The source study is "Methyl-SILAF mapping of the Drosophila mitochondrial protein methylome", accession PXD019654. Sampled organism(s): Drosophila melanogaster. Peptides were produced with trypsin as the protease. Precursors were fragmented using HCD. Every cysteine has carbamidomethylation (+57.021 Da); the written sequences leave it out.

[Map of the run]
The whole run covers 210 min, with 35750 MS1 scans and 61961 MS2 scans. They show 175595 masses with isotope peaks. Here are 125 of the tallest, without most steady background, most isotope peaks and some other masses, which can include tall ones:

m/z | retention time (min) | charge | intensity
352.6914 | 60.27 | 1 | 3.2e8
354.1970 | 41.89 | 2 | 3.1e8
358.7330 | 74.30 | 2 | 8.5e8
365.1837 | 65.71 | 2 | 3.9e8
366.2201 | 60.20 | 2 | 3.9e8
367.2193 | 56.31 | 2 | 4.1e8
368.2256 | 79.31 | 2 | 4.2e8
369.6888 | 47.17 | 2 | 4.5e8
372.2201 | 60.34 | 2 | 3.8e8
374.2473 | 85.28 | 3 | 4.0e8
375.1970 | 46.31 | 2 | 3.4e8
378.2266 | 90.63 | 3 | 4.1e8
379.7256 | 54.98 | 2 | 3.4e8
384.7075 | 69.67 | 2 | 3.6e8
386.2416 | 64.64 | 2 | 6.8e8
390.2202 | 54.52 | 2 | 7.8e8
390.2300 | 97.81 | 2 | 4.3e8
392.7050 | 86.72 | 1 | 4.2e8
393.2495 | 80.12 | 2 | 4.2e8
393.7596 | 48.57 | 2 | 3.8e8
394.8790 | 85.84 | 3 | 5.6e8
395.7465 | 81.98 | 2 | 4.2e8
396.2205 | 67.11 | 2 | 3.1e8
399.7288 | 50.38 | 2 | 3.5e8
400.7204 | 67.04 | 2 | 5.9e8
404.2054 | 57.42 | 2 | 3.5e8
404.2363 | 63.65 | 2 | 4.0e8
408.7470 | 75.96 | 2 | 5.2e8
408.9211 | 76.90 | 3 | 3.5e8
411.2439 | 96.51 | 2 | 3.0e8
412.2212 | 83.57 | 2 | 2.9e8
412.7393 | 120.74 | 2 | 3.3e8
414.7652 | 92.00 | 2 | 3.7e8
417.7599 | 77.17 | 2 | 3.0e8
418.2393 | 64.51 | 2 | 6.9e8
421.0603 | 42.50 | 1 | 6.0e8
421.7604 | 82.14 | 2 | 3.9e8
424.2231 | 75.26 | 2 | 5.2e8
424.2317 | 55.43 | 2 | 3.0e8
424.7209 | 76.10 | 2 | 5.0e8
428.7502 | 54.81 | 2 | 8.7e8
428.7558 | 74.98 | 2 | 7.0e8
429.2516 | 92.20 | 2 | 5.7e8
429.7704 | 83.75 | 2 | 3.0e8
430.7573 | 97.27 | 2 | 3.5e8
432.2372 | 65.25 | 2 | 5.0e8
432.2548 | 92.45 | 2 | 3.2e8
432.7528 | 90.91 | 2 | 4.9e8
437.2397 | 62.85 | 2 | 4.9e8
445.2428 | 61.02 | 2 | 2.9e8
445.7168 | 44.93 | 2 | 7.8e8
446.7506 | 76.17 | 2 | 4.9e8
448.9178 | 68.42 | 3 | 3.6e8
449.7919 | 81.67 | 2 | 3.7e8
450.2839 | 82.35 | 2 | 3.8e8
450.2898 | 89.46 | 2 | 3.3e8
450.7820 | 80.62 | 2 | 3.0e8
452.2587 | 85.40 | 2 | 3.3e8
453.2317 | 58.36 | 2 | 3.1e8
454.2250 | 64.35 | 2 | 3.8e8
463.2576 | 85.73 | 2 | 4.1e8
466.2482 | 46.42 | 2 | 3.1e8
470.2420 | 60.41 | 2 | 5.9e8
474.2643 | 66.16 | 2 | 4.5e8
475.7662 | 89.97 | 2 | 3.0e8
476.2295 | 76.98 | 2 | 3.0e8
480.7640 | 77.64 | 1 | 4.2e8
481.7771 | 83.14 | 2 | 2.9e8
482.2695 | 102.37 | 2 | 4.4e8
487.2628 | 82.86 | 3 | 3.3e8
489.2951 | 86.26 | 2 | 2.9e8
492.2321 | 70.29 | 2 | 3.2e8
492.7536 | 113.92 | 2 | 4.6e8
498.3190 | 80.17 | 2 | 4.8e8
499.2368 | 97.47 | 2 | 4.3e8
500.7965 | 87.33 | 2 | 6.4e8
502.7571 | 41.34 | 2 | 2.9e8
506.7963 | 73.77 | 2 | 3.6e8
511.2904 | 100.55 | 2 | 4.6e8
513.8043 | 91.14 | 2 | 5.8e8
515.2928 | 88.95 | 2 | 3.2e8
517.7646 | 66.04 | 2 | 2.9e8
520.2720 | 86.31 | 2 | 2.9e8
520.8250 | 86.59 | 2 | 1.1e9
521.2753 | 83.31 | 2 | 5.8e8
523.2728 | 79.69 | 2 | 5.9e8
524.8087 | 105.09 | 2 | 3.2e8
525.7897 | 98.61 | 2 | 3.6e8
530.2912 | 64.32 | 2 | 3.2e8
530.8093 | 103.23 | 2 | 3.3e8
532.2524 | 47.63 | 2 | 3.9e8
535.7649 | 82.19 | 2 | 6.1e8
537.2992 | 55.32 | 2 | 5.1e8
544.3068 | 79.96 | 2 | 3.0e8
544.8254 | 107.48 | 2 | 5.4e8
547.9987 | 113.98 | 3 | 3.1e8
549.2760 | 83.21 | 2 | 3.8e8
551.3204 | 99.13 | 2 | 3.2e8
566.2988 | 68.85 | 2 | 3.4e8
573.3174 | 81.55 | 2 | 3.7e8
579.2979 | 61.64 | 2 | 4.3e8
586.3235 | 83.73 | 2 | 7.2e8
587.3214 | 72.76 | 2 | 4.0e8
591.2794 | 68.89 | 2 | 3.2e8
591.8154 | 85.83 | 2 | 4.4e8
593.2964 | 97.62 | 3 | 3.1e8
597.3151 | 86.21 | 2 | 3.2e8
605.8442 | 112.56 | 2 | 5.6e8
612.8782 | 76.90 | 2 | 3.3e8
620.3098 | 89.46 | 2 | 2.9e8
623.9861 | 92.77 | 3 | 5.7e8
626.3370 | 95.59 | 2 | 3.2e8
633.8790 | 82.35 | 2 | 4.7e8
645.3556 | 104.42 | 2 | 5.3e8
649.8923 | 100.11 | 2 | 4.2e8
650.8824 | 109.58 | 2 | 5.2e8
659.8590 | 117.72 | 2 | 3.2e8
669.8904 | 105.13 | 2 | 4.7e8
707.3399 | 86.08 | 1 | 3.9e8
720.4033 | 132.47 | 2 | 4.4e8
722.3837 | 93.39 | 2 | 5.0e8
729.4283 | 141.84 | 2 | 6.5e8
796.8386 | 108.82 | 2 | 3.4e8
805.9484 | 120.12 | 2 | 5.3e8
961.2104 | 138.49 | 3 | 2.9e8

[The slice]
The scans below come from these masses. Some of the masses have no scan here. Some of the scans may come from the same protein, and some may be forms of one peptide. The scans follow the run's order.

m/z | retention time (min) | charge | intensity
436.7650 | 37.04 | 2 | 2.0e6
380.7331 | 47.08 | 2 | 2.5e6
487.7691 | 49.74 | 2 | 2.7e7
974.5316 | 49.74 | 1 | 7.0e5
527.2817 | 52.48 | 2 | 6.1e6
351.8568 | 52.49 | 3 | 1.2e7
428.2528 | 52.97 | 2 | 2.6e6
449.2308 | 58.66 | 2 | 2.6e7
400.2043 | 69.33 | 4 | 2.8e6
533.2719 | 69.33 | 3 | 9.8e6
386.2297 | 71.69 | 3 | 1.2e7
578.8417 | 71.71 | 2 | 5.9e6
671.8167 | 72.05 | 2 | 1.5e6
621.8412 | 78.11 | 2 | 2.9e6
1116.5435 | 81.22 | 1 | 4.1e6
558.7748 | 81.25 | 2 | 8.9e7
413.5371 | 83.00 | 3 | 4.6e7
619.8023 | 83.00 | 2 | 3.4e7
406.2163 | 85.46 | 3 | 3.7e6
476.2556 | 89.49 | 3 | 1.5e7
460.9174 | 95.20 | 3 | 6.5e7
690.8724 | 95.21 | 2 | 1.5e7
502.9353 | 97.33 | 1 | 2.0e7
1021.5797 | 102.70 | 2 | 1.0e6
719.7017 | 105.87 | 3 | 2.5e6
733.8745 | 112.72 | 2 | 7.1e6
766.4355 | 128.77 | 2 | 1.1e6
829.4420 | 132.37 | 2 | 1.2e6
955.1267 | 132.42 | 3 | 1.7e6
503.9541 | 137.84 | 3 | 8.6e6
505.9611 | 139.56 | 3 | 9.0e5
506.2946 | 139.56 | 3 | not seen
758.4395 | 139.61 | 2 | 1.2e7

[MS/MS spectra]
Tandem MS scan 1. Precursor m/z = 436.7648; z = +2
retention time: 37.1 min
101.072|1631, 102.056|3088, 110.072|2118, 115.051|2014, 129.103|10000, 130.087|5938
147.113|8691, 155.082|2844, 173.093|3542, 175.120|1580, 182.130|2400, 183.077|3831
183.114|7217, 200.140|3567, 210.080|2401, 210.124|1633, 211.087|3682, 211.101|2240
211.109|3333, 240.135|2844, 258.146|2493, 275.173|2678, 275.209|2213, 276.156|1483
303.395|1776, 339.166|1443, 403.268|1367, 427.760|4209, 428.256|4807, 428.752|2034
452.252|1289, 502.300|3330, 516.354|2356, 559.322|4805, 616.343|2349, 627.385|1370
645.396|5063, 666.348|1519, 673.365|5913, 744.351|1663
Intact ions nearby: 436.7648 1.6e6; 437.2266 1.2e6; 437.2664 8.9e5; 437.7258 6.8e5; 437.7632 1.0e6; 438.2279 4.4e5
Suggested sequence: QVELQKK (99%)
Fragment matches: 129.103 = y1-H2O, 147.113 = y1, 130.087 = y1-NH3, 645.396 = y5, 428.256 = p-NH3²⁺, 427.760 = p-H2O²⁺, 200.140 = a2, 211.109 = b2-NH3, 102.056 = imm. E, 516.354 = y4, 275.209 = y2, 210.124 = b2-H2O, 101.072 = a1, 339.166 = b3-H2O, 627.385 = y5-H2O, 403.268 = y3, 452.252 = b4-H2O

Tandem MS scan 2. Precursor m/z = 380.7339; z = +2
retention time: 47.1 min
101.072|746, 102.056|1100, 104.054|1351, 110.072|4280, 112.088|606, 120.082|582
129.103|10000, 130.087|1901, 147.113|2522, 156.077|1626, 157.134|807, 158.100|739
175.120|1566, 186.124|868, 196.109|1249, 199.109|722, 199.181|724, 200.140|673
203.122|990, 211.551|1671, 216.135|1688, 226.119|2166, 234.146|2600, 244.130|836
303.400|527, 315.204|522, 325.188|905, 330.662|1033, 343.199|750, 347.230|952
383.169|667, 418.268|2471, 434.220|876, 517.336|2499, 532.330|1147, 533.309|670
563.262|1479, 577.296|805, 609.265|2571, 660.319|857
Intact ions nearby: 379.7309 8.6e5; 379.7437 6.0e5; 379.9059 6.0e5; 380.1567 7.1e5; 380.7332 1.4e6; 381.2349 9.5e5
Suggested sequence: AASIALSK (80%); else KDAVLSK (15%)
More than one peptide fits the precursor and some of the fragments.
Fragment matches for the first candidate: 129.103 = y1-H2O, 234.146 = y2, 147.113 = y1, 418.268 = y4, 130.087 = y1-NH3, 216.135 = y2-H2O, 347.230 = y3, 325.188 = b4-H2O, 343.199 = b4, 315.204 = a4

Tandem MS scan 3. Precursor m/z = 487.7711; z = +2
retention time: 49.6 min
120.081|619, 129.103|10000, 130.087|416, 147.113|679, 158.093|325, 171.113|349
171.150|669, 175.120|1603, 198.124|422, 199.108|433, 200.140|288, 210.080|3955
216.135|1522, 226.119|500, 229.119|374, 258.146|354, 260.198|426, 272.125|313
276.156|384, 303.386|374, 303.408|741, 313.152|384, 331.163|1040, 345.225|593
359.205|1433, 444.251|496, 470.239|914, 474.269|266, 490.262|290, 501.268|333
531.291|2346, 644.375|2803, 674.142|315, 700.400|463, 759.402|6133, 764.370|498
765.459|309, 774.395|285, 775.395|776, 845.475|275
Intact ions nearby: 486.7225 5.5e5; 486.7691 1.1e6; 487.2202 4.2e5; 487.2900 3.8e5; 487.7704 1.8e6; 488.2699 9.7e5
Suggested sequence: SKDLGEGIR (99%)
Fragment matches: 759.402 = y7, 644.375 = y6, 531.291 = y5, 175.120 = y1, 216.135 = b2, 331.163 = b3, 345.225 = y3, 444.251 = b4, 199.108 = b2-NH3, 198.124 = b2-H2O, 313.152 = b3-H2O, 229.119 = int(DL), 171.113 = int(LG), 501.268 = b5, 158.093 = y1-NH3, 474.269 = y4

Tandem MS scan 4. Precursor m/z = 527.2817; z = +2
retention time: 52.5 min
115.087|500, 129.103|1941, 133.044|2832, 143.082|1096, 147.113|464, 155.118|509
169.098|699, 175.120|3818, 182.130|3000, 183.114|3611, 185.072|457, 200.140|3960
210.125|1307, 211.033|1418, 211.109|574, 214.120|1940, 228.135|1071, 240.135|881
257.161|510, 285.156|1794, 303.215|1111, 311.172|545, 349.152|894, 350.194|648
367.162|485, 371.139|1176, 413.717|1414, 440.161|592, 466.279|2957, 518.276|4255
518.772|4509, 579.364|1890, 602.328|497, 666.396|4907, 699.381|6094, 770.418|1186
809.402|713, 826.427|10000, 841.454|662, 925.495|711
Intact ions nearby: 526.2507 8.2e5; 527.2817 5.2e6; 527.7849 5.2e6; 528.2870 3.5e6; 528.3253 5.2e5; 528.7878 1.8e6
Suggested sequence: QVCSLYKR (99%)
Fragment matches: 826.427 = y6, 666.396 = y5, 518.772 = p-NH3²⁺, 518.276 = p-H2O²⁺, 200.140 = a2, 175.120 = y1, 466.279 = y3, 133.044 = imm. C(cam), 579.364 = y4, 413.717 = y6²⁺, 210.125 = b2-H2O, 371.139 = b3-NH3, 303.215 = y2, 228.135 = b2, 809.402 = y6-NH3, 925.495 = y7, 211.109 = b2-NH3

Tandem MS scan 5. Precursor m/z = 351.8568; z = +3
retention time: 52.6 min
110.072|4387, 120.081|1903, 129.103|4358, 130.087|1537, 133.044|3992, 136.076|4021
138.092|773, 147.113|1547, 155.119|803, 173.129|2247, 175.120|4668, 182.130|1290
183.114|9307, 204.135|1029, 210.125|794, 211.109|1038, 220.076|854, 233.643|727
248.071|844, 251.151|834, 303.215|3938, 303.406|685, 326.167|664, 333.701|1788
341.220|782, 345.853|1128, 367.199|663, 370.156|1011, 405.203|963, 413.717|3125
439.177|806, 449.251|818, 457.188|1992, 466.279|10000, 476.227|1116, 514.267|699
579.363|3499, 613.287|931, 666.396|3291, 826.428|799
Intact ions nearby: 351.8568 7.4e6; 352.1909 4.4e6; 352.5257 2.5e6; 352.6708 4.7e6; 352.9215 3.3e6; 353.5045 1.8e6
Same neutral mass as scan 4, in a different charge state and at about the same time. Shared peaks include scan 4's y1, y2, y3, y4, y5, y6 and y6²⁺.
Suggested sequence: QVCSLYKR (99%)
Fragment matches: 466.279 = y3, 175.120 = y1, 136.076 = imm. Y, 133.044 = imm. C(cam), 303.215 = y2, 579.363 = y4, 666.396 = y5, 413.717 = y6²⁺, 457.188 = b4-H2O, 333.701 = y5²⁺, 345.853 = p-H2O³⁺, 211.109 = b2-NH3, 370.156 = b3-H2O, 405.203 = y6-NH3²⁺, 220.076 = int(CS-CO), 248.071 = int(CS), 449.251 = y3-NH3, 826.428 = y6, 210.125 = b2-H2O, 233.643 = y3²⁺

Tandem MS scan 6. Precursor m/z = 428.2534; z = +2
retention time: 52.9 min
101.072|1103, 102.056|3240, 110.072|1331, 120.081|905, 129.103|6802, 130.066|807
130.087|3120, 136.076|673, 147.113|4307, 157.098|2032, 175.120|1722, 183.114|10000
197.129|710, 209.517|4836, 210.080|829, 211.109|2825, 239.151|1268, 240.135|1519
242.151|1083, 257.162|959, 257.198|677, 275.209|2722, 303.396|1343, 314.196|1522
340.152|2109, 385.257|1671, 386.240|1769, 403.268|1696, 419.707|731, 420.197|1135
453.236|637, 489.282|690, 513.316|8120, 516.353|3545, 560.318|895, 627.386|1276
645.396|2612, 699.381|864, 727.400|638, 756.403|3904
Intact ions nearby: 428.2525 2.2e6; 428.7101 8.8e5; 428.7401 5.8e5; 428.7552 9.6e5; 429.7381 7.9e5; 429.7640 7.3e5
Compared with scan 1, the neutral mass is about 17.02 Da lighter. Shared peaks include scan 1's y1, y2, y3, y4 and y5.
Suggested sequence: [-17.0265]-QVELQKK (99%)
Fragment matches: 183.114 = a2, 129.103 = y1-H2O, 147.113 = y1, 516.353 = y4, 102.056 = imm. E, 130.087 = y1-NH3, 211.109 = b2, 275.209 = y2, 645.396 = y5, 340.152 = b3, 386.240 = y3-NH3, 403.268 = y3, 385.257 = y3-H2O, 314.196 = y5-H2O²⁺, 627.386 = y5-H2O, 101.072 = imm. Q, 242.151 = int(LQ), 257.162 = int(QK), 257.198 = y2-H2O, 453.236 = b4

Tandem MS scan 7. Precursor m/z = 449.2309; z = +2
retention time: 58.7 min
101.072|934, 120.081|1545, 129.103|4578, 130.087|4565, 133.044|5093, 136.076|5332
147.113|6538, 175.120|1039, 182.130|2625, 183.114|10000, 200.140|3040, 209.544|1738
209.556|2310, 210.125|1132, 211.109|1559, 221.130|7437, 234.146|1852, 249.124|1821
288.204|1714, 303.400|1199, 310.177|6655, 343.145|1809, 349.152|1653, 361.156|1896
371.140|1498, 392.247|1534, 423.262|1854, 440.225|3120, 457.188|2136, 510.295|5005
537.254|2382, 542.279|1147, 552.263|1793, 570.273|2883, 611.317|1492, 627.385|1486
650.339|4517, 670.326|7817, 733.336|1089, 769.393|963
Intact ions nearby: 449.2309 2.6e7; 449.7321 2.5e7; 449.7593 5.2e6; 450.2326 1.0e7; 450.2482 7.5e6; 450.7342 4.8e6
Compared with scan 5, the neutral mass is about 156.10 Da lighter. Moved by the same mass: scan 5's y2 to 147.113 (y1 here), y3 to 310.177 (y2 here), y4 to 423.262 (y3 here), y5 to 510.295 (y4 here), y6 to 670.326 (y5 here).
Suggested sequence: QVCSLYK (99%)
Fragment matches: 670.326 = y5, 310.177 = y2, 147.113 = y1, 136.076 = imm. Y, 133.044 = imm. C(cam), 510.295 = y4, 129.103 = y1-H2O, 130.087 = y1-NH3, 440.225 = p-H2O²⁺, 200.140 = a2, 570.273 = b5-H2O, 457.188 = b4-H2O, 361.156 = int(CSL), 423.262 = y3, 343.145 = int(CSL-H2O), 211.109 = b2-NH3, 371.140 = b3-NH3, 210.125 = b2-H2O, 733.336 = b6-H2O, 769.393 = y6, 101.072 = a1

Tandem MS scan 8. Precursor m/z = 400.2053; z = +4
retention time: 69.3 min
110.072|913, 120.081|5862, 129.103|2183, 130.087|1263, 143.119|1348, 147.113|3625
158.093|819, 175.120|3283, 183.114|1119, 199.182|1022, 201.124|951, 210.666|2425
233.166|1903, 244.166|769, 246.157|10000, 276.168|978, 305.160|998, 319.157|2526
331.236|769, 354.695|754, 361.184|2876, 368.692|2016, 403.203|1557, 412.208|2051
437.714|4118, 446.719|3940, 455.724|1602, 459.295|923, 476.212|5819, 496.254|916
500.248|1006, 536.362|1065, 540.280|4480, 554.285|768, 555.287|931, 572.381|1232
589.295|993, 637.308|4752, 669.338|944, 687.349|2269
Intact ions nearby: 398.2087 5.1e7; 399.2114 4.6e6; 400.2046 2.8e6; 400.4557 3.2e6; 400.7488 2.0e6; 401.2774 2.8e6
Suggested sequence: VREDHVSSVLDDAR (99%)
Fragment matches: 246.157 = y2, 476.212 = y4, 637.308 = b5, 446.719 = b8-H2O²⁺, 175.120 = y1, 361.184 = y3, 319.157 = b5²⁺, 412.208 = b7²⁺, 368.692 = b6²⁺, 455.724 = b8²⁺, 403.203 = b7-H2O²⁺, 500.248 = b4, 589.295 = y5, 496.254 = b9-H2O²⁺, 110.072 = imm. H, 158.093 = y1-NH3

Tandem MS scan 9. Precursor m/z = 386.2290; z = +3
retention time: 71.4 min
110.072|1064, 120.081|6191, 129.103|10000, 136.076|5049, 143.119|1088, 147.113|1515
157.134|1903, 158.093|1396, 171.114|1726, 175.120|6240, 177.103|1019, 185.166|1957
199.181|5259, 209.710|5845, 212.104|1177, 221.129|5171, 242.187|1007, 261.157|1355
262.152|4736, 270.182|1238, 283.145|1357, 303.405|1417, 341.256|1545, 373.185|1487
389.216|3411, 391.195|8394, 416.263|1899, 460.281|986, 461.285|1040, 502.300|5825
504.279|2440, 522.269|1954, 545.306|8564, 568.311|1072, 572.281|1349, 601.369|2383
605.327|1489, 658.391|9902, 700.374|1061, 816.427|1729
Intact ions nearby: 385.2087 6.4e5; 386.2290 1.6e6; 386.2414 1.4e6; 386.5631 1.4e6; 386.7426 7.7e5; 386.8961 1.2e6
Suggested sequence: IKVPNTLESR (99%)
Fragment matches: 391.195 = y3, 175.120 = y1, 262.152 = y2, 504.279 = y4, 816.427 = y7, 341.256 = b3, 605.327 = y5, 373.185 = y3-H2O, 158.093 = y1-NH3, 242.187 = b2

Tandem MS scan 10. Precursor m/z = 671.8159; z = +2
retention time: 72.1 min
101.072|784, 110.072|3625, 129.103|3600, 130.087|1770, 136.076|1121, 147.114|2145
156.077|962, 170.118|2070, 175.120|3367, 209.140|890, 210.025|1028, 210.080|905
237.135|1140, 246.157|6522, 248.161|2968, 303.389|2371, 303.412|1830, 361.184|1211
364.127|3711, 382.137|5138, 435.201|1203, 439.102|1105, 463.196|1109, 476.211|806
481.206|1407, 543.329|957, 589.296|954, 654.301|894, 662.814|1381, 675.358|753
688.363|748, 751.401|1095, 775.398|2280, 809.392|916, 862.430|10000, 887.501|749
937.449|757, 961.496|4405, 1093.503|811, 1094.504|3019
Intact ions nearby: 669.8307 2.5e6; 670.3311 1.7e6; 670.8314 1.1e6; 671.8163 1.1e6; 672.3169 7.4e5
Against scan 8, the neutral mass is about 255.17 Da lighter. Shared peaks include that scan's y1, y2, y3, y4 and y5. Moved by the same mass: scan 8's b5 to 382.137 (b3 here).
Suggested sequence: EDHVSSVLDDAR (99%)
Fragment matches: 862.430 = y8, 246.157 = y2, 382.137 = b3, 961.496 = y9, 364.127 = b3-H2O, 110.072 = imm. H, 175.120 = y1, 775.398 = y7, 481.206 = b4, 662.814 = p-H2O²⁺, 361.184 = y3, 237.135 = int(HV), 463.196 = b4-H2O, 589.296 = y5, 209.140 = int(HV-CO), 476.211 = y4, 688.363 = y6

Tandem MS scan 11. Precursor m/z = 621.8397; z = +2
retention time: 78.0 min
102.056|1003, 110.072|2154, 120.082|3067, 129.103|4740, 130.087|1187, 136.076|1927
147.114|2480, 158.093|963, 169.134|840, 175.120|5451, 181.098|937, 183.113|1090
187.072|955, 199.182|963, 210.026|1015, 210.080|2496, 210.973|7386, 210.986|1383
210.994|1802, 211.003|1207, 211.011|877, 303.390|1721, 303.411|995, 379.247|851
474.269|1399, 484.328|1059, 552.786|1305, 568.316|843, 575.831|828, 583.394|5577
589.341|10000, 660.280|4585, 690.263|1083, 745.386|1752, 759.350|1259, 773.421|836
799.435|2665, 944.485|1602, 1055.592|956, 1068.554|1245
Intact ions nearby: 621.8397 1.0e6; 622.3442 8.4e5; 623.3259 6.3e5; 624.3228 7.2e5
Suggested sequence: CREVDVPLVR (90%)
Fragment matches: 583.394 = y5, 175.120 = y1, 660.280 = b5, 759.350 = b6, 1068.554 = b9, 484.328 = y4, 102.056 = imm. E, 158.093 = y1-NH3

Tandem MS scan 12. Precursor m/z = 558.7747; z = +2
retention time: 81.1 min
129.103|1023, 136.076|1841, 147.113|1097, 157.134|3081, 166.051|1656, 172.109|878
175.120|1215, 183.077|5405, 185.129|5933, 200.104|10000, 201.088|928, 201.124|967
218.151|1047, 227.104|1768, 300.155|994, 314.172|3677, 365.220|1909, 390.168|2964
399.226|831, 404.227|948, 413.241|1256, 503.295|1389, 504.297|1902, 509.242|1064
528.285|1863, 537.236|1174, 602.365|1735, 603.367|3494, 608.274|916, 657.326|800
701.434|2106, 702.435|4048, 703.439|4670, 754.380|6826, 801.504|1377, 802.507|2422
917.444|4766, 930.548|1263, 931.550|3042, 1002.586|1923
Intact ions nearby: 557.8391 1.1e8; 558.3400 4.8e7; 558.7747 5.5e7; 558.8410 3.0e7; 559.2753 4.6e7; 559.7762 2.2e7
Suggested sequence: AQYPEYFAK (99%)
Fragment matches: 200.104 = b2, 754.380 = y6, 183.077 = b2-NH3, 917.444 = y7, 390.168 = int(YPE), 365.220 = y3, 528.285 = y4, 136.076 = imm. Y, 537.236 = int(PEYF), 147.113 = y1, 218.151 = y2, 129.103 = y1-H2O, 201.124 = y2-NH3, 608.274 = int(PEYFA), 172.109 = a2, 657.326 = y5
Another precursor seems to contribute: IAEVVVVSAAR/2 at m/z 557.34, with 175.120 = y1, 185.129 = b2, 314.172 = b3, 404.227 = y4, 413.241 = b4, 503.295 = y5, 602.365 = y6, 701.434 = y7

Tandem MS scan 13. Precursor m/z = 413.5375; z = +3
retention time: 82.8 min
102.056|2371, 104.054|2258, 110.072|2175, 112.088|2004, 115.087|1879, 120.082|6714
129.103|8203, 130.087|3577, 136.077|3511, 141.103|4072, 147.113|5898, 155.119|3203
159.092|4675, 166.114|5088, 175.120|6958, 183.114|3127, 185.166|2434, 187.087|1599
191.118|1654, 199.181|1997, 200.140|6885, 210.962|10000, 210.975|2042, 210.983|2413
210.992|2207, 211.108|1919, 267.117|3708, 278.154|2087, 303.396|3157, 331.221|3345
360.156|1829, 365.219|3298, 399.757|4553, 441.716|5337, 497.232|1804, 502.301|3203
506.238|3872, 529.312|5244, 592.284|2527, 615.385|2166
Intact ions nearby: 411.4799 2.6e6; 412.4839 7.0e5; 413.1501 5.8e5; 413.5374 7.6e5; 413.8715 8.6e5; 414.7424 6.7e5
Suggested sequence: NLESWYDRR (98%)
Fragment matches: 175.120 = y1, 200.140 = a2, 441.716 = y6²⁺, 166.114 = y2²⁺, 159.092 = imm. W, 506.238 = y7²⁺, 136.077 = imm. Y, 331.221 = y2, 592.284 = y4-NH3, 102.056 = imm. E, 112.088 = imm. R-NH3, 211.108 = b2-NH3, 497.232 = y7-H2O²⁺

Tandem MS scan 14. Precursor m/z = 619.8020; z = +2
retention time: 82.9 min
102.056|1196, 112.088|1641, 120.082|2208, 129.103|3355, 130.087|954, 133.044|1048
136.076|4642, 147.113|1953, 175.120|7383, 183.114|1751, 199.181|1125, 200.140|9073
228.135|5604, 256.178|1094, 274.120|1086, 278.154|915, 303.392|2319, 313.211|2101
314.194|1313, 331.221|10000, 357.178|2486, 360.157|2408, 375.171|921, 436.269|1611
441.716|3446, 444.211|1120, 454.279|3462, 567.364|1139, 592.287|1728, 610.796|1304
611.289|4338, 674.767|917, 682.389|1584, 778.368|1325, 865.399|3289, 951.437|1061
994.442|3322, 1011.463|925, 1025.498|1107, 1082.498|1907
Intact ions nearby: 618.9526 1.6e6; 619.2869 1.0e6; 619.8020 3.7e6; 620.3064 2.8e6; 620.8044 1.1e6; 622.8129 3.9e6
Same neutral mass as scan 13, at another charge and at about the same time. Recurring here: scan 13's y1, y2 and y6²⁺.
Suggested sequence: NLESWYDRR (99%)
Fragment matches: 331.221 = y2, 200.140 = a2, 175.120 = y1, 228.135 = b2, 136.076 = imm. Y, 611.289 = p-NH3²⁺, 441.716 = y6²⁺, 994.442 = y7-NH3, 865.399 = y6-NH3, 357.178 = b3, 313.211 = y2-H2O, 592.287 = y4-NH3, 112.088 = imm. R-NH3, 778.368 = y5-NH3, 314.194 = y2-NH3, 610.796 = p-H2O²⁺, 102.056 = imm. E, 444.211 = b4, 274.120 = int(SW), 1011.463 = y7

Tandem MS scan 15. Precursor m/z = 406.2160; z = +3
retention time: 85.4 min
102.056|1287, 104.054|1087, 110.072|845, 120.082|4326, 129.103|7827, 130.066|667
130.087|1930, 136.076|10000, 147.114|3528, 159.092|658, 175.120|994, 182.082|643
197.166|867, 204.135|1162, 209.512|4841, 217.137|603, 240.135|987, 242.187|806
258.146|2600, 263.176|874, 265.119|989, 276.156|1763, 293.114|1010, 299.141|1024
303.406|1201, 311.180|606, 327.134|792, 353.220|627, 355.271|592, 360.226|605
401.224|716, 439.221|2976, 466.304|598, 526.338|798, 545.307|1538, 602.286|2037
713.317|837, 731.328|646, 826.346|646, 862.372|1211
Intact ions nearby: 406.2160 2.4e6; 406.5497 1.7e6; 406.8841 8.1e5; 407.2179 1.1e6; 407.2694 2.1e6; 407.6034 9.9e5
Suggested sequence: LKIMEYYEK (99%)
Fragment matches: 136.076 = imm. Y, 129.103 = y1-H2O, 147.114 = y1, 439.221 = y3, 258.146 = y2-H2O, 602.286 = y4, 130.087 = y1-NH3, 276.156 = y2, 102.056 = imm. E, 862.372 = y6, 104.054 = imm. M, 299.141 = int(YY-CO), 293.114 = int(EY), 265.119 = int(EY-CO), 713.317 = y5-H2O, 242.187 = b2, 327.134 = int(YY), 731.328 = y5, 355.271 = b3

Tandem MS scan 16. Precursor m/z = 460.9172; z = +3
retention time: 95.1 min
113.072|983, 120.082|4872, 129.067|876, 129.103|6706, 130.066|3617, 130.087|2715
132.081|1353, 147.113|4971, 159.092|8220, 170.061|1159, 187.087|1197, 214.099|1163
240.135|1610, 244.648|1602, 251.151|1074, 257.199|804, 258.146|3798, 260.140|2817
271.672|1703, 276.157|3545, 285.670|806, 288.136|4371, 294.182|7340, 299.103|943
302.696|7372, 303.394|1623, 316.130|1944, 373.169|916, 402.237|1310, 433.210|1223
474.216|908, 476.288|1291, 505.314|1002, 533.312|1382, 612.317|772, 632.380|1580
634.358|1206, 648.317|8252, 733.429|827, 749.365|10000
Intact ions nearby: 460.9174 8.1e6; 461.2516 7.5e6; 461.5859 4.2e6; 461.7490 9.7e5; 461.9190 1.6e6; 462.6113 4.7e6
Suggested sequence: KKEFVTWWEK (99%)
Fragment matches: 749.365 = y5, 648.317 = y4, 159.092 = imm. W, 129.103 = b2²⁺, 147.113 = y1, 120.082 = imm. F, 288.136 = int(TW), 258.146 = y2-H2O, 276.157 = y2, 260.140 = int(TW-CO), 130.087 = y1-NH3, 316.130 = int(WE), 632.380 = b5, 533.312 = b4, 505.314 = a4, 373.169 = int(WW), 474.216 = int(TWW), 733.429 = b6, 257.199 = b2

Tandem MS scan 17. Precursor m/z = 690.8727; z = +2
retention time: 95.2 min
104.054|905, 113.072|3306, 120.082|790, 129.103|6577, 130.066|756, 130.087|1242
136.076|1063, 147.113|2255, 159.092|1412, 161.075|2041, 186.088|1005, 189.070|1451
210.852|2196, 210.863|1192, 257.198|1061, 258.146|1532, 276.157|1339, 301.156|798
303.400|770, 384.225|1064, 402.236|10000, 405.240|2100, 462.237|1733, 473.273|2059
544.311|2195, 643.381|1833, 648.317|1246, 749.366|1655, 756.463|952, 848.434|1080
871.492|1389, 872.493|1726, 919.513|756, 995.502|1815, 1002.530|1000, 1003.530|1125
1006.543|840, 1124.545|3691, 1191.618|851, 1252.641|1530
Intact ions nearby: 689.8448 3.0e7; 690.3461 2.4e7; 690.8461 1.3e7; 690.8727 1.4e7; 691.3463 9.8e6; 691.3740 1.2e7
The same neutral mass as scan 16, in a different charge state and at about the same time. Recurring here: scan 16's b2, y1, y2, y4 and y5.
Suggested sequence: KKEFVTWWEK (99%)
Fragment matches: 129.103 = y1-H2O, 1124.545 = y8, 147.113 = y1, 995.502 = y7, 462.237 = y3, 749.366 = y5, 258.146 = y2-H2O, 1252.641 = y9, 159.092 = imm. W, 276.157 = y2, 648.317 = y4, 130.087 = y1-NH3, 848.434 = y6, 257.198 = b2, 120.082 = imm. F, 919.513 = b7

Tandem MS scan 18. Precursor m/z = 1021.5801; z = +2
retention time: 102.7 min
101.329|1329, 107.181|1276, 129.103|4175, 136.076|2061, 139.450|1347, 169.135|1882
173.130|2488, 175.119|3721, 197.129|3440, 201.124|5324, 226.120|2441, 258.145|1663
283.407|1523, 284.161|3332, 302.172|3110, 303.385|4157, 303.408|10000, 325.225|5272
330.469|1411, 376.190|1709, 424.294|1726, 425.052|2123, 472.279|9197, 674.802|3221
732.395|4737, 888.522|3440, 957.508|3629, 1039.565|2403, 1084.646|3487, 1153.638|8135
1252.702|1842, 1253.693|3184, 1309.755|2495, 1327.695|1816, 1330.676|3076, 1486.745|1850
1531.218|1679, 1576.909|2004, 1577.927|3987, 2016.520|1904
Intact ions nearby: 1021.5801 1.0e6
Suggested sequence: TVTYPVKVPVPQPYPVEK picked at isotope +1 (90%)
Fragment matches: 472.279 = y4, 1153.638 = y10, 201.124 = b2, 325.225 = int(PVK), 732.395 = y6, 129.103 = y1-H2O, 957.508 = y8, 1084.646 = b10, 197.129 = int(PV), 888.522 = b8, 284.161 = b3-H2O, 302.172 = b3, 1309.755 = b12, 173.130 = a2, 226.120 = int(PQ), 136.076 = imm. Y, 1576.909 = y14, 169.135 = int(PV-CO), 1252.702 = y11, 424.294 = int(PVKV), 258.145 = y2-H2O

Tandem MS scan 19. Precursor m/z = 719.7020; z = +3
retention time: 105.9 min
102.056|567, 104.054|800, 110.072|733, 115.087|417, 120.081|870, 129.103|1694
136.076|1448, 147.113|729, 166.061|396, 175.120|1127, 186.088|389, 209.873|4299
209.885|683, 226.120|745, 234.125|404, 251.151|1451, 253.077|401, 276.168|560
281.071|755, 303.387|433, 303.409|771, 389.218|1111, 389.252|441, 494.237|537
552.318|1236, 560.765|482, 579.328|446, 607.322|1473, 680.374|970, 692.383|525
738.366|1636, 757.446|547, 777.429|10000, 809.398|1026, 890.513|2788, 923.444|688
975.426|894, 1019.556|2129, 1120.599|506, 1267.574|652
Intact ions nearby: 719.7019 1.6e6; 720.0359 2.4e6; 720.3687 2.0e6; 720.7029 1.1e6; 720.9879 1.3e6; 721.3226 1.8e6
Suggested sequence: LHENLMANNTELPQYLTR (99%)
Fragment matches: 777.429 = y6, 890.513 = y7, 1019.556 = y8, 738.366 = b6, 607.322 = b5, 251.151 = b2, 136.076 = imm. Y, 552.318 = y4, 175.120 = y1, 389.218 = y6²⁺, 809.398 = b7, 680.374 = y5, 104.054 = imm. M, 226.120 = int(PQ), 110.072 = imm. H, 923.444 = b8, 1267.574 = b11, 102.056 = imm. E, 276.168 = y2, 494.237 = b4, 1120.599 = y9, 560.765 = b10-H2O²⁺, 579.328 = a5, 389.252 = y3, 186.088 = int(AN)

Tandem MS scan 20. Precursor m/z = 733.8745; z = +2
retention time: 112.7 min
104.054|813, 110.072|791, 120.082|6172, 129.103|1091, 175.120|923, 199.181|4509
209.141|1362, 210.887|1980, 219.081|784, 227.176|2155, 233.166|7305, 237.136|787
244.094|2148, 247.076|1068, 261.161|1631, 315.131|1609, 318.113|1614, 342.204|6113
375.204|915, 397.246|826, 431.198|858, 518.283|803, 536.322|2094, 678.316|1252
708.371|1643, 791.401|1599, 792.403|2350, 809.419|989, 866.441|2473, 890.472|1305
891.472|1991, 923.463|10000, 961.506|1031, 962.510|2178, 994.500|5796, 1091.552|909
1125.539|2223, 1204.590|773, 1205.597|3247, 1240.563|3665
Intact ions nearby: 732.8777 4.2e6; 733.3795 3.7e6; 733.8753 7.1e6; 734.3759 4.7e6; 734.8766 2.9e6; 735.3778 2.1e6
Suggested sequence: LLDMAGGTGDITFR (99%)
Fragment matches: 923.463 = y9, 120.082 = imm. F, 342.204 = b3, 994.500 = y10, 199.181 = a2, 1240.563 = y12, 866.441 = y8, 1125.539 = y11, 227.176 = b2, 536.322 = y4, 708.371 = y6, 318.113 = int(DMA), 791.401 = y7-H2O, 247.076 = int(DM), 809.419 = y7, 175.120 = y1, 431.198 = int(LDMA), 104.054 = imm. M, 219.081 = int(DM-CO)

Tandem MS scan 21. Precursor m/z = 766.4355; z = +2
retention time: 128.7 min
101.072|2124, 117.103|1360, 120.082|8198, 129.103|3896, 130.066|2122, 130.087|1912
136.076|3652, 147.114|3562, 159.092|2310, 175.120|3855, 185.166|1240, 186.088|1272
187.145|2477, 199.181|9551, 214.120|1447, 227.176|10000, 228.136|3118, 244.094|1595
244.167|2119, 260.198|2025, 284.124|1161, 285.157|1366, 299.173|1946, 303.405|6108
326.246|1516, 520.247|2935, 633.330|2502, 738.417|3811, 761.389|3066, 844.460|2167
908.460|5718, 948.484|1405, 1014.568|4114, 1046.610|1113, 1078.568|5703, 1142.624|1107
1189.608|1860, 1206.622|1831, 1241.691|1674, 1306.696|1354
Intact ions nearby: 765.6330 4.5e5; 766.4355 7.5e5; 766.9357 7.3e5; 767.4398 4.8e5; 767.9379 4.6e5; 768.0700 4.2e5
Suggested sequence: LIVQGLFQIM[+15.9949]EPK (99%)
Fragment matches: 227.176 = b2, 199.181 = a2, 120.082 = imm. F, 908.460 = y7, 1078.568 = y9, 1014.568 = y9-CH4SO, 129.103 = y1-H2O, 147.114 = y1, 228.136 = int(VQ), 761.389 = y6, 520.247 = y4, 633.330 = y5, 844.460 = y7-CH4SO, 101.072 = imm. Q, 244.167 = y2, 299.173 = int(QGL), 130.087 = y1-NH3, 1189.608 = y10-NH3, 1206.622 = y10, 1241.691 = y11-CH4SO, 326.246 = b3, 285.157 = int(VQG), 186.088 = int(QG), 1142.624 = b10-NH3

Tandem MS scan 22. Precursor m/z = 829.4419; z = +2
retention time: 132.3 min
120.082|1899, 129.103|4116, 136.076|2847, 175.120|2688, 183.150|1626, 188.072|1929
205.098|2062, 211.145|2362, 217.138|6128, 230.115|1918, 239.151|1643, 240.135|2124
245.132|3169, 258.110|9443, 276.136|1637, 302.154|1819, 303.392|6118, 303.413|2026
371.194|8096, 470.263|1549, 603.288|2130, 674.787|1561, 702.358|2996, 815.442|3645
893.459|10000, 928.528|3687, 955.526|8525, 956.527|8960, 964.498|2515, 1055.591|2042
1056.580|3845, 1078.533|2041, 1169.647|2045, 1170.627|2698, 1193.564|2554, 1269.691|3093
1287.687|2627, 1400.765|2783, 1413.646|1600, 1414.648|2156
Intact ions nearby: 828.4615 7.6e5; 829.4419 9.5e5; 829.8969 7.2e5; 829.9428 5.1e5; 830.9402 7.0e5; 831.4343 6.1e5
Suggested sequence: GWGSTLQLLVENQGR (99%)
Fragment matches: 956.527 = b9, 1056.580 = y9, 928.528 = y8, 815.442 = y7, 702.358 = y6, 175.120 = y1, 603.288 = y5, 1055.591 = b10

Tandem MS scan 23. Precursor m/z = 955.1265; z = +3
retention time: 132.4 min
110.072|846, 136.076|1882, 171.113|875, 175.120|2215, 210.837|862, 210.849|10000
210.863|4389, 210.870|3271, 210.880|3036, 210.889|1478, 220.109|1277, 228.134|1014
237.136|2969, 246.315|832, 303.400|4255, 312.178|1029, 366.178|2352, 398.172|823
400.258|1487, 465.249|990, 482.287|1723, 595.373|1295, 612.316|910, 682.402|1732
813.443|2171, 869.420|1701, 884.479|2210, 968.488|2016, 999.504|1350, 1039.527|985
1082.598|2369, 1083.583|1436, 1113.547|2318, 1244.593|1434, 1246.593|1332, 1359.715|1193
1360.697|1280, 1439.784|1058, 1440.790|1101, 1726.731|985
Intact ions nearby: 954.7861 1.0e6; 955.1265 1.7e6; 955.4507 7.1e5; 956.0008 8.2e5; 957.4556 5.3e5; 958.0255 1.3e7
Suggested sequence: VHEVFEQVANSYDVMNDAMSLGIHR picked at isotope +2 (98%)
Fragment matches: 237.136 = b2, 366.178 = b3, 1113.547 = y10, 175.120 = y1, 884.479 = y8, 813.443 = y7, 968.488 = b8, 136.076 = imm. Y, 682.402 = y6, 482.287 = y4, 869.420 = b7, 1244.593 = y11, 999.504 = y9, 595.373 = y5, 312.178 = y2, 228.134 = int(QV), 465.249 = b4, 1039.527 = b9, 612.316 = b5, 171.113 = int(VA), 110.072 = imm. H

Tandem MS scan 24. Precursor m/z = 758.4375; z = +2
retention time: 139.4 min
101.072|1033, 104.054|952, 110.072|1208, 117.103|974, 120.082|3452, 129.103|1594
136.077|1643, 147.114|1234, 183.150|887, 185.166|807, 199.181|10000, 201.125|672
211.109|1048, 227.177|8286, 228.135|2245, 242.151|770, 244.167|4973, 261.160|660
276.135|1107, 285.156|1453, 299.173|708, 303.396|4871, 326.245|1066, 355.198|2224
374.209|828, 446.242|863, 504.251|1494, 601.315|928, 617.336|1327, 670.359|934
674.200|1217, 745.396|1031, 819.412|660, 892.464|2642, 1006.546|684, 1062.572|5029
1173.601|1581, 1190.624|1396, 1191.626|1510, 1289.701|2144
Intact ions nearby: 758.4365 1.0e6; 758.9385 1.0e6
Compared with scan 21, this peptide measures about 16.00 Da lighter. The peaks in common include scan 21's b2, b3, y1 and y2. Moved by the same mass: scan 21's y4 to 504.251, y5 to 617.336, y6 to 745.396, y7 to 892.464, y9 to 1062.572.
Suggested sequence: LIVQGLFQIMEPK (99%)
Fragment matches: 199.181 = a2, 227.177 = b2, 1062.572 = y9, 244.167 = y2, 120.082 = imm. F, 892.464 = y7, 228.135 = int(VQ), 355.198 = y3-H2O, 1289.701 = y11, 129.103 = y1-H2O, 1173.601 = y10-NH3, 1191.626 = y10+i, 504.251 = y4, 285.156 = int(VQG), 1190.624 = y10, 617.336 = y5, 147.114 = y1, 276.135 = int(FQ), 326.245 = b3, 101.072 = imm. Q, 745.396 = y6, 104.054 = imm. M, 446.242 = int(QGLF), 242.151 = int(QI), 299.173 = int(QGL), 261.160 = int(LF)

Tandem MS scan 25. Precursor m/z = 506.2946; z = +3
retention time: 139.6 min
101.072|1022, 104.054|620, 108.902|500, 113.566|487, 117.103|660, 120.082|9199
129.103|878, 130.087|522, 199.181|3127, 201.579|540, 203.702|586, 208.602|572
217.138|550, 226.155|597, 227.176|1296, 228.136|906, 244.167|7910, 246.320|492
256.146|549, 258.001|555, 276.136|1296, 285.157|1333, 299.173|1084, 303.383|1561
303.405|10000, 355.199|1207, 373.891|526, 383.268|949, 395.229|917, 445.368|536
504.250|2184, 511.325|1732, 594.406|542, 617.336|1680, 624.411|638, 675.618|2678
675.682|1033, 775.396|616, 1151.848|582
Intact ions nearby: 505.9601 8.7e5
Suggested sequence: LIVQGLFQIMEPK picked at isotope +1 (99%)
Fragment matches: 120.082 = imm. F, 244.167 = y2, 199.181 = a2, 504.250 = y4, 511.325 = b5, 617.336 = y5, 285.157 = int(VQG), 227.176 = b2, 276.136 = int(FQ), 355.199 = y3-H2O, 299.173 = int(QGL), 101.072 = imm. Q, 228.136 = int(VQ), 129.103 = y1-H2O, 624.411 = b6, 104.054 = imm. M, 226.155 = y2-H2O, 130.087 = y1-NH3

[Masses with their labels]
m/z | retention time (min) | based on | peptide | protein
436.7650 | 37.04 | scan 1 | QVELQKK | Vha26
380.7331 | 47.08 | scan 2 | AASIALSK (uncertain) | Dbct, if the peptide is right
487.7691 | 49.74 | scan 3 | SKDLGEGIR | ND-B22
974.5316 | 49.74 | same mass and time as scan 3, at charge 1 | SKDLGEGIR | ND-B22
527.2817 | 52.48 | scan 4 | QVCSLYKR | ND-B22
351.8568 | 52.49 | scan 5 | QVCSLYKR | ND-B22
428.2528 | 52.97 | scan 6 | [-17.0265]-QVELQKK | Vha26
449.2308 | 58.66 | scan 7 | QVCSLYK | ND-B22
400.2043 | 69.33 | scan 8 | VREDHVSSVLDDAR | Vha26
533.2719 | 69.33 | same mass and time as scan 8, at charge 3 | VREDHVSSVLDDAR | Vha26
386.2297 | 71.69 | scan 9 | IKVPNTLESR | Vha26
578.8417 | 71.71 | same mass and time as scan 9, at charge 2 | IKVPNTLESR | Vha26
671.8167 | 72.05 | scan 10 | EDHVSSVLDDAR | Vha26
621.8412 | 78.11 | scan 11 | CREVDVPLVR | Vha26
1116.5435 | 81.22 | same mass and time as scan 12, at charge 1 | AQYPEYFAK | ND-B22
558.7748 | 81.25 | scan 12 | AQYPEYFAK | ND-B22
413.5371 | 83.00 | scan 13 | NLESWYDRR | ND-B22
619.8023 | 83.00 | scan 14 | NLESWYDRR | ND-B22
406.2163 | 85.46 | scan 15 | LKIMEYYEK | Vha26
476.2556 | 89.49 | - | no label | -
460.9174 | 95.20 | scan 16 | KKEFVTWWEK | ND-B22
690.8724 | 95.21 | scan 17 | KKEFVTWWEK | ND-B22
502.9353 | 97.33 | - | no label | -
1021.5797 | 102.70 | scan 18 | TVTYPVKVPVPQPYPVEK picked at isotope +1 | Vajk2
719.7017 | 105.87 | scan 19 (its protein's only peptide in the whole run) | LHENLMANNTELPQYLTR | Vha44 (rests on one peptide)
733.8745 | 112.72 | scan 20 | LLDMAGGTGDITFR | Coq5
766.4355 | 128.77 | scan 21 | LIVQGLFQIM[+15.9949]EPK | Vha26
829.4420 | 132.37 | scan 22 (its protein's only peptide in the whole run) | GWGSTLQLLVENQGR | Gal (rests on one peptide)
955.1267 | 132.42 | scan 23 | VHEVFEQVANSYDVMNDAMSLGIHR picked at isotope +2 | Coq5
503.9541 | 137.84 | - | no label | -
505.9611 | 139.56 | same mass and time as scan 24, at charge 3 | LIVQGLFQIMEPK | Vha26
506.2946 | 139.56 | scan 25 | LIVQGLFQIMEPK picked at isotope +1 | Vha26
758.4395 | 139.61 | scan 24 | LIVQGLFQIMEPK | Vha26

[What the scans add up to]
- Scans 1, 6, 8, 9, 10, 11, 15, 21, 24 and 25: 7 peptides of V-type proton ATPase subunit E (Vha26, P54611). These scans cover residues 51-59, 63-69, 86-99, 119-131, 136-145 and 190-199 of its 226 residues.
- Scans 3, 4, 5, 7, 12, 13, 14, 16 and 17: 6 peptides of NADH dehydrogenase [ubiquinone] 1 beta subcomplex subunit 9 (ND-B22, Q9VJZ4). These scans cover residues 14-21, 25-33, 52-60, 109-117 and 122-131 of its 144 residues.
- Scans 20 and 23: 2 peptides of 2-methoxy-6-polyprenyl-1,4-benzoquinol methylase, mitochondrial (Coq5, Q9VYF8). These scans cover residues 62-86 and 104-117 of its 301 residues.